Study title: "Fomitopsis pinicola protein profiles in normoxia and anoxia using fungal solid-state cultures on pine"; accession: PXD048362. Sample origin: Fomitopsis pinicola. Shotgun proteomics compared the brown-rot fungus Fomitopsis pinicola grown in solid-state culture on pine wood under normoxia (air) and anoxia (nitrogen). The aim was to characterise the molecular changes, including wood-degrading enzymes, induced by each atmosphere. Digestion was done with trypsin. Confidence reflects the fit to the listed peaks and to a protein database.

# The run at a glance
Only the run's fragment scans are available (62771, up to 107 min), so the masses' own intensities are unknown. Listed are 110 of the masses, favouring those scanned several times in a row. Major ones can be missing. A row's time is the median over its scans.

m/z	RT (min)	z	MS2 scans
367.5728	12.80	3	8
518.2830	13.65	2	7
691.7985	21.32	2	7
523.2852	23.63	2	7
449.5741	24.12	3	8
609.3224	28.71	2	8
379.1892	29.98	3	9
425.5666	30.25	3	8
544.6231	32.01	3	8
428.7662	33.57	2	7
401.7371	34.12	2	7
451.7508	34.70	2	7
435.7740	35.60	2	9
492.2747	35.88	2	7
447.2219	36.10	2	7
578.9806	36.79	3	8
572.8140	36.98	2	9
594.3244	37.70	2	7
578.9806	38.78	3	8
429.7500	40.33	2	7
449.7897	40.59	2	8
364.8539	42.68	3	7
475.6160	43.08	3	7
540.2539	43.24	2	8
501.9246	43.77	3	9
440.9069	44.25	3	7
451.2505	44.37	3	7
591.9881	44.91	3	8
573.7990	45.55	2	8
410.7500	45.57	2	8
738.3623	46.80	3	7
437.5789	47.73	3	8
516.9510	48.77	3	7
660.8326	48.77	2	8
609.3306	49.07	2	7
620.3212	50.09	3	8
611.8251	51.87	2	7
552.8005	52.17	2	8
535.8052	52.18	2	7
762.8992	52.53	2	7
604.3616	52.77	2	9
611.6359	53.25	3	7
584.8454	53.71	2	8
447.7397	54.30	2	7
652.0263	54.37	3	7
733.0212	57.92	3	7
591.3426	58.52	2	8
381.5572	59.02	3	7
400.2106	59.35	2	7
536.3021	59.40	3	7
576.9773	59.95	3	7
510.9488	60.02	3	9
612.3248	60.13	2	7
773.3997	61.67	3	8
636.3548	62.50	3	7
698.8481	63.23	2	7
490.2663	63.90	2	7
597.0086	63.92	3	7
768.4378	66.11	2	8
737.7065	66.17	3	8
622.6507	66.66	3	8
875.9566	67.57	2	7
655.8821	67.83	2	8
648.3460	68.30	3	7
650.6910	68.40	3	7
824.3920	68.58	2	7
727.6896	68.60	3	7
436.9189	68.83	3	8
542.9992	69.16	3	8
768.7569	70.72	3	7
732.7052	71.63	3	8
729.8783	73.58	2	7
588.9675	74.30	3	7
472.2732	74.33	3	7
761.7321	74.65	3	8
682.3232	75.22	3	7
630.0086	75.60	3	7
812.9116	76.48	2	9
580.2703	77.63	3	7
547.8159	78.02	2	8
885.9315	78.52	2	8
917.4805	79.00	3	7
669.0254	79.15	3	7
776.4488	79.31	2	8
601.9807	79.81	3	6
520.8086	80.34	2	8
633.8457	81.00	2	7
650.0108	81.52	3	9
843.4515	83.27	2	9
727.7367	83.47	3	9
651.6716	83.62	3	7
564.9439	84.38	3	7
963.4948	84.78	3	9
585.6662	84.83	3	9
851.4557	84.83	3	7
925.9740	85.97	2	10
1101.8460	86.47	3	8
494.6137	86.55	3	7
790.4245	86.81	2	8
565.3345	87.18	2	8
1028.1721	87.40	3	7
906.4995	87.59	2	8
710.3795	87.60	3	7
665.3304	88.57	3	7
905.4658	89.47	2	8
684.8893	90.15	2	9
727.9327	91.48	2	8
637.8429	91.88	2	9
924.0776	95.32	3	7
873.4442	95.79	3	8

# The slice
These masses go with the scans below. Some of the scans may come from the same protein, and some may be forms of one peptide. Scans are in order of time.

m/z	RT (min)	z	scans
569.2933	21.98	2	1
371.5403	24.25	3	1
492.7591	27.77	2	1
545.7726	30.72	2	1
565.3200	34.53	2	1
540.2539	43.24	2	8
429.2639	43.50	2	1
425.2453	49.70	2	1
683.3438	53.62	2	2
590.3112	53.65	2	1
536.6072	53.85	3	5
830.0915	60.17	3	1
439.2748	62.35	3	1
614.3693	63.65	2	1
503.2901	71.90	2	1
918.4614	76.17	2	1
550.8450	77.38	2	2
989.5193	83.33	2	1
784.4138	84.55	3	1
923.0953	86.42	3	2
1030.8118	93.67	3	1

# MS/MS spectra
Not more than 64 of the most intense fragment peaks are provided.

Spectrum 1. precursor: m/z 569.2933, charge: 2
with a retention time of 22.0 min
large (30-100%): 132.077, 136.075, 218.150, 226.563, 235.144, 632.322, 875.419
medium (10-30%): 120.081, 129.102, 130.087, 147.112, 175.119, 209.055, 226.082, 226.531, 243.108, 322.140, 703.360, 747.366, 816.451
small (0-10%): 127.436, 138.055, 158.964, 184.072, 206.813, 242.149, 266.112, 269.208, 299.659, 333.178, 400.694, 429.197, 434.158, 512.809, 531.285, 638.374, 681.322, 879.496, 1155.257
Assignment: TGYIAPTTEGK [very high, 99%]
From: assimilatory sulfite reductase (NADPH) (FOMPIDRAFT_1049163, S8E7B9, Fomitopsis schrenkii)
Peaks accounted for:
129.102	y(1)-H2O
130.087	y(1)-NH3
136.075	immonium Y
147.112	y(1)
322.140	b(3)
333.178	y(3)
429.197	int(PTTE)
632.322	y(6)
703.360	y(7)
816.451	y(8)

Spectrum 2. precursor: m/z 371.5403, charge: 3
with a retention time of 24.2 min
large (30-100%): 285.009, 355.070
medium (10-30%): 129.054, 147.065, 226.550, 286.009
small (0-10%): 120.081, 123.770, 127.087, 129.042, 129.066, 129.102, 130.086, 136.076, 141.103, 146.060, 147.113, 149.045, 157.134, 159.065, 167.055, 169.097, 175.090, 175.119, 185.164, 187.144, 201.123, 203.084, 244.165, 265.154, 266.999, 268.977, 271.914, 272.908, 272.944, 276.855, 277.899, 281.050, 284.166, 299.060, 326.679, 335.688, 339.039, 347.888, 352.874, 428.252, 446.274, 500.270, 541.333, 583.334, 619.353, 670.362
Assignment: LDTLSHTGLR [high, 90%]
From: assimilatory sulfite reductase (NADPH) (FOMPIDRAFT_1049163, S8E7B9, Fomitopsis schrenkii)
Peaks accounted for:
175.119	y(1)
201.123	a(2)
326.679	y(6)-H2O 2+
335.688	y(6) 2+
446.274	y(4)
500.270	y(9) 2+
583.334	y(5)
670.362	y(6)

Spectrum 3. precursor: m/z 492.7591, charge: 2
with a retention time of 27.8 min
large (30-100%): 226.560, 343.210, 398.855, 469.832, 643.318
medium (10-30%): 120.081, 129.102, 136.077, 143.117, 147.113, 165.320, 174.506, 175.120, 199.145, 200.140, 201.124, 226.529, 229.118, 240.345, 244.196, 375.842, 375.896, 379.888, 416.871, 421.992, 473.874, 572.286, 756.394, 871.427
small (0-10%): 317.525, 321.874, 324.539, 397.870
Assignment: LDIANDPAR [very high, 99%]
From: assimilatory sulfite reductase (NADPH) (FOMPIDRAFT_1049163, S8E7B9, Fomitopsis schrenkii)
Peaks accounted for:
175.120	y(1)
201.124	a(2)
229.118	b(2)
343.210	y(3)
572.286	y(5)
643.318	y(6)
756.394	y(7)
871.427	y(8)

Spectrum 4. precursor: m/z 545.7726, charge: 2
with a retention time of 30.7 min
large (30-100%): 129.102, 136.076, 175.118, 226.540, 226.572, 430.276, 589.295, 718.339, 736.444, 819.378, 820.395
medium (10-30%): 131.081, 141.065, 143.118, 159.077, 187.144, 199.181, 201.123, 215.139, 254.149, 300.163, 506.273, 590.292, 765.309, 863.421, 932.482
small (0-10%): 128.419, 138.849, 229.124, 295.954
Assignment: GTITEGLEDR [very high, 99%]
From: assimilatory sulfite reductase (NADPH) (FOMPIDRAFT_1049163, S8E7B9, Fomitopsis schrenkii)
Peaks accounted for:
131.081	a(2)
141.065	b(2)-H2O
159.077	b(2)
175.118	y(1)
254.149	b(3)-H2O
589.295	y(5)
718.339	y(6)
819.378	y(7)
932.482	y(8)

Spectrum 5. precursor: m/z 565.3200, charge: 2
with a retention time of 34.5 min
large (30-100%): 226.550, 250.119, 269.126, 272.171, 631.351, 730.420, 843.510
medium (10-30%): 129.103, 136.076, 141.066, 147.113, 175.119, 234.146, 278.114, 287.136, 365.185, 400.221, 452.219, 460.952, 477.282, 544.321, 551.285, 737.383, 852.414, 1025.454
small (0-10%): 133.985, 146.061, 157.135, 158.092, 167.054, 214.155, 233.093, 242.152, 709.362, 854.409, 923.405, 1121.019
Assignment: NTAIEKALNR [low, 55%]
From: Uncharacterized protein (DAEQUDRAFT_639054, A0A165M2V0, Daedalea quercina), if the peptide is right
Peaks accounted for:
158.092	y(1)-NH3
175.119	y(1)
269.126	b(3)-H2O
287.136	b(3)
400.221	b(4)
730.420	y(6)
843.510	y(7)
Probable second peptide in the scan: NYDSVVSMSK (2+), giving y(1) 147.113, y(2) 234.146, b(2) 278.114, y(3) 365.185, y(4) 452.219, y(5) 551.285, y(8) 852.414

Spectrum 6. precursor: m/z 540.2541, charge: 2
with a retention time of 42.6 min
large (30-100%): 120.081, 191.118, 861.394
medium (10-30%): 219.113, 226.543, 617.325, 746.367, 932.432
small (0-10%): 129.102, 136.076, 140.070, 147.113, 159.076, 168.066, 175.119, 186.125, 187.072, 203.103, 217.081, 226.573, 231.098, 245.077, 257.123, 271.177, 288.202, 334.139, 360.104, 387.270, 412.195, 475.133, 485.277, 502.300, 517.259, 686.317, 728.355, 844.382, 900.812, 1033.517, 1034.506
Assignment: FADEDDVLR [very high, 99%]
From: Aldehyde dehydrogenase domain-containing protein (FOMPIDRAFT_1131909, S8DX43, Fomitopsis schrenkii)
Peaks accounted for:
120.081	immonium F
159.076	int(AD-CO)
175.119	y(1)
187.072	int(AD)
191.118	a(2)
217.081	int(DE-CO)
219.113	b(2)
245.077	int(DE)
271.177	y(2)-NH3
288.202	y(2)
334.139	b(3)
360.104	int(DED)
387.270	y(3)
475.133	int(DEDD)
485.277	y(4)-NH3
502.300	y(4)
617.325	y(5)
728.355	y(6)-H2O
746.367	y(6)
861.394	y(7)
932.432	y(8)

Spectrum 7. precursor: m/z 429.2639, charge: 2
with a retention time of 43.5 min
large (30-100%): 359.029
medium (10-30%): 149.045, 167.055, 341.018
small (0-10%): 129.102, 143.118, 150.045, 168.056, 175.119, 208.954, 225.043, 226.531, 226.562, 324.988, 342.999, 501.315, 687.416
Assignment: GLSVNLVR [high, 90%]
From: Mitochondrial carrier (FOMPIDRAFT_1130206, S8FDE7, Fomitopsis schrenkii)
Peaks accounted for:
143.118	a(2)
175.119	y(1)
501.315	y(4)
687.416	y(6)

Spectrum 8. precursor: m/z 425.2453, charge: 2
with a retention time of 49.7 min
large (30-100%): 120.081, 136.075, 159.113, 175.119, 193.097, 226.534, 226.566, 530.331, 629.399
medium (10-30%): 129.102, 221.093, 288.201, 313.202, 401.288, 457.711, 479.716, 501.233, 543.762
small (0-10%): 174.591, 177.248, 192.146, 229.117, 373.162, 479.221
Assignment: GYVELLR [very high, 99%]
From: chitinase (FOMPIDRAFT_158274, S8FH43, Fomitopsis schrenkii)
Peaks accounted for:
136.075	immonium Y
175.119	y(1)
193.097	a(2)
221.093	b(2)
229.117	int(VE)
288.201	y(2)
401.288	y(3)
530.331	y(4)
629.399	y(5)

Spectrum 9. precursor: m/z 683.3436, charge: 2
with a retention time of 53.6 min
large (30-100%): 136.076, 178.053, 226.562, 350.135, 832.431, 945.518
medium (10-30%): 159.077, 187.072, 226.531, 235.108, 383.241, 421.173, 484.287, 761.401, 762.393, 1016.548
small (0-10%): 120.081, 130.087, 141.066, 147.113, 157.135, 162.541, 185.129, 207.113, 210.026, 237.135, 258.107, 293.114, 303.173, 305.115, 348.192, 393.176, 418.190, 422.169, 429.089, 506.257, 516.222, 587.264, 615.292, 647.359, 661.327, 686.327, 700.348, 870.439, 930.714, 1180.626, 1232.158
Assignment: GEYALANYTHVK [very high, 99%]
From: Aldehyde dehydrogenase domain-containing protein (FOMPIDRAFT_1131909, S8DX43, Fomitopsis schrenkii)
Peaks accounted for:
130.087	y(1)-NH3
136.076	immonium Y
147.113	y(1)
157.135	int(AL-CO)
159.077	a(2)
185.129	int(AL)
187.072	b(2)
207.113	int(YA-CO)
235.108	int(YA)
237.135	int(HV)
293.114	int(EY)
348.192	int(YAL)
350.135	b(3)
383.241	y(3)
393.176	a(4)
421.173	b(4)
484.287	y(4)
516.222	int(NYTH)
647.359	y(5)
761.401	y(6)
832.431	y(7)
945.518	y(8)
1016.548	y(9)

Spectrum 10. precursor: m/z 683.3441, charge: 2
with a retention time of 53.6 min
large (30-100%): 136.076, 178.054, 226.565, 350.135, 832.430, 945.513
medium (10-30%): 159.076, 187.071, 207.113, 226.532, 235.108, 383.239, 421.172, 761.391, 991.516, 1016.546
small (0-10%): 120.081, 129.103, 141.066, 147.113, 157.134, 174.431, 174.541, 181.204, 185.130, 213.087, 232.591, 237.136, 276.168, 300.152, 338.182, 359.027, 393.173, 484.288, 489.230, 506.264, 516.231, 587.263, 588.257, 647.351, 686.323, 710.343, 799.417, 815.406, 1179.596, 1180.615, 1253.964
The same precursor as scan 9 and at about the same time. The peaks in common include that scan's y(1), y(3), y(4), y(5), y(6), y(7), y(8) and y(9).
Assignment: GEYALANYTHVK [very high, 99%]
From: Aldehyde dehydrogenase domain-containing protein (FOMPIDRAFT_1131909, S8DX43, Fomitopsis schrenkii)
Peaks accounted for:
129.103	y(1)-H2O
136.076	immonium Y
147.113	y(1)
157.134	int(AL-CO)
159.076	a(2)
185.130	int(AL)
187.071	b(2)
207.113	int(YA-CO)
235.108	int(YA)
237.136	int(HV)
338.182	int(THV)
350.135	b(3)
383.239	y(3)
393.173	a(4)
421.172	b(4)
484.288	y(4)
647.351	y(5)
761.391	y(6)
815.406	y(7)-NH3
832.430	y(7)
945.513	y(8)
1016.546	y(9)

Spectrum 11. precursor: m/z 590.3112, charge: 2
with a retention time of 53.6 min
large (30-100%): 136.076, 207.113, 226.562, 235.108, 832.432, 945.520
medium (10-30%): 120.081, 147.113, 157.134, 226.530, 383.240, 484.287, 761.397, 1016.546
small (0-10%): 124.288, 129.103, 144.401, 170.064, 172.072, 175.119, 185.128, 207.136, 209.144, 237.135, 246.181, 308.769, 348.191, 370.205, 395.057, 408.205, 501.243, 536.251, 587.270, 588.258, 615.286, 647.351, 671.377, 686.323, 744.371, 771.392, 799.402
Compared with scan 9, the neutral mass is about 186.06 Da lighter. Recurring here: that scan's y(1), y(3), y(4), y(5), y(6), y(7), y(8) and y(9). Shifted by that mass: scan 9's b(4) to 235.108 (b(2) here).
Assignment: YALANYTHVK [very high, 99%]
From: Aldehyde dehydrogenase domain-containing protein (FOMPIDRAFT_1131909, S8DX43, Fomitopsis schrenkii)
Peaks accounted for:
129.103	y(1)-H2O
136.076	immonium Y
147.113	y(1)
157.134	int(AL-CO)
185.128	int(AL)
207.113	a(2)
235.108	b(2)
237.135	int(HV)
246.181	y(2)
348.191	b(3)
383.240	y(3)
408.205	y(7)-NH3 2+
484.287	y(4)
501.243	int(YTHV)
647.351	y(5)
744.371	y(6)-NH3
761.397	y(6)
832.432	y(7)
945.520	y(8)
1016.546	y(9)

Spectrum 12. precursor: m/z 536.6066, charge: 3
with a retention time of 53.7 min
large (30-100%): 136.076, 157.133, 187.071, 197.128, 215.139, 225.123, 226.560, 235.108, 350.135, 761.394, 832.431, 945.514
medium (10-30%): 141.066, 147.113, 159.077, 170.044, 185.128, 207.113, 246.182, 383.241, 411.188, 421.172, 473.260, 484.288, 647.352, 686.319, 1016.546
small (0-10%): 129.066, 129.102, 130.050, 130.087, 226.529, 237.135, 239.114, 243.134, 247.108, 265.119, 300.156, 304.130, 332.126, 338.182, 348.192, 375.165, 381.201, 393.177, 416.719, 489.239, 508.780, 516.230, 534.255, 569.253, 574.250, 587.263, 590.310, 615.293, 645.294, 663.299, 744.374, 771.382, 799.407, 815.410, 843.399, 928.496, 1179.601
Relative to scan 10, this peptide measures about 242.12 Da heavier. The peaks in common include that scan's y(1), y(3), y(4), y(5), y(6), y(7), y(8) and y(9). Moved by the same mass: that scan's b(4) to 663.299 (b(6) here).
Assignment: ELGEYALANYTHVK [very high, 99%]
From: Aldehyde dehydrogenase domain-containing protein (FOMPIDRAFT_1131909, S8DX43, Fomitopsis schrenkii)
Peaks accounted for:
129.102	y(1)-H2O
130.087	y(1)-NH3
136.076	immonium Y
147.113	y(1)
157.133	int(AL-CO)
159.077	int(GE-CO)
185.128	int(AL)
187.071	int(GE)
207.113	int(YA-CO)
215.139	a(2)
225.123	b(2)-H2O
235.108	int(YA)
237.135	int(HV)
239.114	int(TH)
243.134	b(2)
246.182	y(2)
247.108	int(YT-H2O)
265.119	int(YT)
300.156	b(3)
332.126	int(GEY-H2O)
338.182	int(THV)
348.192	int(YAL)
350.135	int(GEY)
381.201	y(6) 2+
383.241	y(3)
411.188	b(4)-H2O
416.719	y(7) 2+
421.172	int(GEYA)
473.260	y(8) 2+
484.288	y(4)
508.780	y(9) 2+
574.250	b(5)-H2O
590.310	y(10) 2+
645.294	b(6)-H2O
647.352	y(5)
663.299	b(6)
744.374	y(6)-NH3
761.394	y(6)
815.410	y(7)-NH3
832.431	y(7)
928.496	y(8)-NH3
945.514	y(8)
1016.546	y(9)

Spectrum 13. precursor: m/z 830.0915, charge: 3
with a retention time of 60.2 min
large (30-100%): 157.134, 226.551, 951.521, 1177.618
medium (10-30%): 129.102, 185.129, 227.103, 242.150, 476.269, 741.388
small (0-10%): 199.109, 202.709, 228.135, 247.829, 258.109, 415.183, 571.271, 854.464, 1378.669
Assignment: ALGVDAVEVQEAEPEPITNEHIK [high, 90%]
From: assimilatory sulfite reductase (NADPH) (FOMPIDRAFT_1049163, S8E7B9, Fomitopsis schrenkii)
Peaks accounted for:
129.102	y(1)-H2O
157.134	a(2)
185.129	b(2)
199.109	int(EP-CO)
227.103	int(EP)
228.135	int(VQ)
242.150	b(3)
258.109	int(QE)
415.183	int(DAVE)
476.269	y(8) 2+
741.388	y(6)
854.464	b(9)
951.521	y(8)
1177.618	y(10)

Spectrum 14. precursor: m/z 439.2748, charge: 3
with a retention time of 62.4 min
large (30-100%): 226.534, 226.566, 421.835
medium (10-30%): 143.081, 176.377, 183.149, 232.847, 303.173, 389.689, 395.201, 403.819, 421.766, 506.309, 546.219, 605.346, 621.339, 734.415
Assignment: SKIVLGIPLYGR [low, 55%]
From: chitinase (FOMPIDRAFT_158274, S8FH43, Fomitopsis schrenkii), if the peptide is right
Peaks accounted for:
303.173	y(5) 2+
395.201	y(3)
605.346	y(5)

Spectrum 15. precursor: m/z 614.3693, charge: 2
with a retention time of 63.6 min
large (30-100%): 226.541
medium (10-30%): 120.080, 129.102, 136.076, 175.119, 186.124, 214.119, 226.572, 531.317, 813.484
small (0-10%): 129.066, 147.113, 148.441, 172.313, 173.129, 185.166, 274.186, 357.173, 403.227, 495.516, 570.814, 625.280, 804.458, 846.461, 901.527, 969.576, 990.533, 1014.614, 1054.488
Assignment: NVIVSAIPSLSK [high, 90%]
From: assimilatory sulfite reductase (NADPH) (FOMPIDRAFT_1049163, S8E7B9, Fomitopsis schrenkii)
Peaks accounted for:
129.102	y(1)-H2O
147.113	y(1)
186.124	a(2)
214.119	b(2)
531.317	y(5)
901.527	y(9)
1014.614	y(10)

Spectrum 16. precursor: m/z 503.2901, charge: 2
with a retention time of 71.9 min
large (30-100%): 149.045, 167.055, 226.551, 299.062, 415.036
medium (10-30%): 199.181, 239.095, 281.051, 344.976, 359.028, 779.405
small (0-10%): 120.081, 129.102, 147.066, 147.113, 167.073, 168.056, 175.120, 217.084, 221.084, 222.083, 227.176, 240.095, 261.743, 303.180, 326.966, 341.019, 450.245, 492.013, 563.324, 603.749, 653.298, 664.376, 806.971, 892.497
Assignment: LLDTLFGAR [high, 90%]
From: assimilatory sulfite reductase (NADPH) (FOMPIDRAFT_1049163, S8E7B9, Fomitopsis schrenkii)
Peaks accounted for:
120.081	immonium F
175.120	y(1)
199.181	a(2)
227.176	b(2)
303.180	y(3)
450.245	y(4)
563.324	y(5)
664.376	y(6)
779.405	y(7)
892.497	y(8)

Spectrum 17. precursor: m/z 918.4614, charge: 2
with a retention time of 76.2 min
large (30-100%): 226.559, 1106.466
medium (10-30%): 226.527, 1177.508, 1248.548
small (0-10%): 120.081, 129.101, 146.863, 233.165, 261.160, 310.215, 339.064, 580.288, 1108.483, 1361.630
Assignment: FLLTIAAPC[Carbamidomethyl]GPDNYQR [high, 90%]
From: chitinase (FOMPIDRAFT_158274, S8FH43, Fomitopsis schrenkii)
Peaks accounted for:
120.081	immonium F
233.165	a(2)
261.160	b(2)
580.288	y(4)
1106.466	y(9)
1177.508	y(10)
1248.548	y(11)
1361.630	y(12)

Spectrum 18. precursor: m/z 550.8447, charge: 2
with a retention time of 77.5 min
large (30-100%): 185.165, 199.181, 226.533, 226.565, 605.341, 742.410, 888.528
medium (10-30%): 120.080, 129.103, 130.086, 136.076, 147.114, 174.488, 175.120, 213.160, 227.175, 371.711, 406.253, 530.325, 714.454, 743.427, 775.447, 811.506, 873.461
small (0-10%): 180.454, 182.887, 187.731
Assignment: IVLGIPLYGR [high, 90%]
From: chitinase (FOMPIDRAFT_158274, S8FH43, Fomitopsis schrenkii)
Peaks accounted for:
136.076	immonium Y
175.120	y(1)
185.165	a(2)
213.160	b(2)
605.341	y(5)
775.447	y(7)
888.528	y(8)

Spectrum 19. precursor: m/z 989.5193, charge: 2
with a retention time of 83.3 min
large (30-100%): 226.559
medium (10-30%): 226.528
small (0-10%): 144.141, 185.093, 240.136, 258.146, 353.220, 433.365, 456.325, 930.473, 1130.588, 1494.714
Assignment: LGSILGFC[Carbamidomethyl]TVEQGVAVAEK [low, 60%]
From: assimilatory sulfite reductase (NADPH) (FOMPIDRAFT_1049163, S8E7B9, Fomitopsis schrenkii), if the peptide is right
Peaks accounted for:
240.136	b(3)-H2O
258.146	b(3)
353.220	b(4)-H2O
930.473	y(9)
1130.588	y(11)
1494.714	y(14)

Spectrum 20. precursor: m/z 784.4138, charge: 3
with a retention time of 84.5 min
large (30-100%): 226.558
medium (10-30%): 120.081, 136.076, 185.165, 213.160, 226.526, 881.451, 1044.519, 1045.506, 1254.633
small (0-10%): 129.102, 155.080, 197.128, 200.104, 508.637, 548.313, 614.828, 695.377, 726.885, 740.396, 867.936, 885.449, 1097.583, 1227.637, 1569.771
Assignment: LVAGEALKDAEPLYGEFYLPR [high, 90%]
From: assimilatory sulfite reductase (NADPH) (FOMPIDRAFT_1049163, S8E7B9, Fomitopsis schrenkii)
Peaks accounted for:
120.081	immonium F
136.076	immonium Y
185.165	a(2)
213.160	b(2)
548.313	y(4)
695.377	y(5)
726.885	b(14)-H2O 2+
881.451	y(7)
1044.519	y(8)
1097.583	b(11)
1254.633	y(10)
1569.771	y(13)

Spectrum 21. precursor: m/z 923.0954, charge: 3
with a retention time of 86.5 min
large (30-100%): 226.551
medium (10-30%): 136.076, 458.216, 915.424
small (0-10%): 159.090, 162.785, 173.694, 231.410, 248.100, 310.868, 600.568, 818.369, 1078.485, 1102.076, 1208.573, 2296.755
Assignment: LLEDNALDGLDIDYEYPQNDSQAR [low, 60%]
From: chitinase (FOMPIDRAFT_158274, S8FH43, Fomitopsis schrenkii), if the peptide is right
Peaks accounted for:
136.076	immonium Y
458.216	y(8) 2+
818.369	y(7)
915.424	y(8)
1078.485	y(9)

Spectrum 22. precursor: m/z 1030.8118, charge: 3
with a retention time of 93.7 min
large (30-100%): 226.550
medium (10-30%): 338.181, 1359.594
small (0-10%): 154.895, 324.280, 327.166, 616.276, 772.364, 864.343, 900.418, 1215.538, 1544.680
Assignment: SFLNTEGPGTPFQGIGQGSWEQGVYDYR [high, 90%]
From: chitinase (FOMPIDRAFT_158274, S8FH43, Fomitopsis schrenkii)
Peaks accounted for:
338.181	y(2)
616.276	y(4)
772.364	y(6)
900.418	y(7)
1215.538	y(9)
1359.594	y(11)
1544.680	y(13)

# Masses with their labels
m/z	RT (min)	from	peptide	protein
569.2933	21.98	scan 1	TGYIAPTTEGK	assimilatory sulfite reductase (NADPH) (S8E7B9)
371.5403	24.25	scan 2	LDTLSHTGLR	assimilatory sulfite reductase (NADPH) (S8E7B9)
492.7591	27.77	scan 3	LDIANDPAR	assimilatory sulfite reductase (NADPH) (S8E7B9)
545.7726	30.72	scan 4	GTITEGLEDR	assimilatory sulfite reductase (NADPH) (S8E7B9)
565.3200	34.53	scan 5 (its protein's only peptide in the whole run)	NTAIEKALNR (uncertain)	Uncharacterized protein (A0A165M2V0), if the peptide is right (rests on one peptide)
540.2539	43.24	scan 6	FADEDDVLR	Aldehyde dehydrogenase domain-containing protein (S8DX43)
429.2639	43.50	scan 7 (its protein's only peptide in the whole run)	GLSVNLVR	Mitochondrial carrier (S8FDE7) (rests on one peptide)
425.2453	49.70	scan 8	GYVELLR	chitinase (S8FH43)
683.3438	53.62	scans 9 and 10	GEYALANYTHVK	Aldehyde dehydrogenase domain-containing protein (S8DX43)
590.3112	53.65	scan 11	YALANYTHVK	Aldehyde dehydrogenase domain-containing protein (S8DX43)
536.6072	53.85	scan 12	ELGEYALANYTHVK	Aldehyde dehydrogenase domain-containing protein (S8DX43)
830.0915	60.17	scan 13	ALGVDAVEVQEAEPEPITNEHIK	assimilatory sulfite reductase (NADPH) (S8E7B9)
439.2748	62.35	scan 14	SKIVLGIPLYGR (uncertain)	chitinase (S8FH43), if the peptide is right
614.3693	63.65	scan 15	NVIVSAIPSLSK	assimilatory sulfite reductase (NADPH) (S8E7B9)
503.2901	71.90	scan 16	LLDTLFGAR	assimilatory sulfite reductase (NADPH) (S8E7B9)
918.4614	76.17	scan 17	FLLTIAAPC[Carbamidomethyl]GPDNYQR	chitinase (S8FH43)
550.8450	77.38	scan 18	IVLGIPLYGR	chitinase (S8FH43)
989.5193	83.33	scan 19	LGSILGFC[Carbamidomethyl]TVEQGVAVAEK (uncertain)	assimilatory sulfite reductase (NADPH) (S8E7B9), if the peptide is right
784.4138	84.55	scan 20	LVAGEALKDAEPLYGEFYLPR	assimilatory sulfite reductase (NADPH) (S8E7B9)
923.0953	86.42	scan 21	LLEDNALDGLDIDYEYPQNDSQAR (uncertain)	chitinase (S8FH43), if the peptide is right
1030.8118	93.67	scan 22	SFLNTEGPGTPFQGIGQGSWEQGVYDYR	chitinase (S8FH43)

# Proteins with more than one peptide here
- Scans 1, 2, 3, 4, 13, 15, 16 and 20: 8 peptides of assimilatory sulfite reductase (NADPH) (FOMPIDRAFT_1049163, S8E7B9, Fomitopsis schrenkii). These scans cover residues 398-415, 875-897, 905-914, 1028-1039, 1071-1091, 1298-1307 and 1434-1444 of its 1463 residues. Scan 19 may belong here too.
- Scans 6, 9, 10, 11 and 12: 4 peptides of Aldehyde dehydrogenase domain-containing protein (FOMPIDRAFT_1131909, S8DX43, Fomitopsis schrenkii). These scans cover residues 409-417 and 475-488 of its 498 residues.
- Scans 8, 17, 18 and 22: 4 peptides of chitinase (FOMPIDRAFT_158274, S8FH43, Fomitopsis schrenkii). These scans cover residues 150-156, 175-190 and 248-285 of its 400 residues. Scans 14 and 21 may belong here too.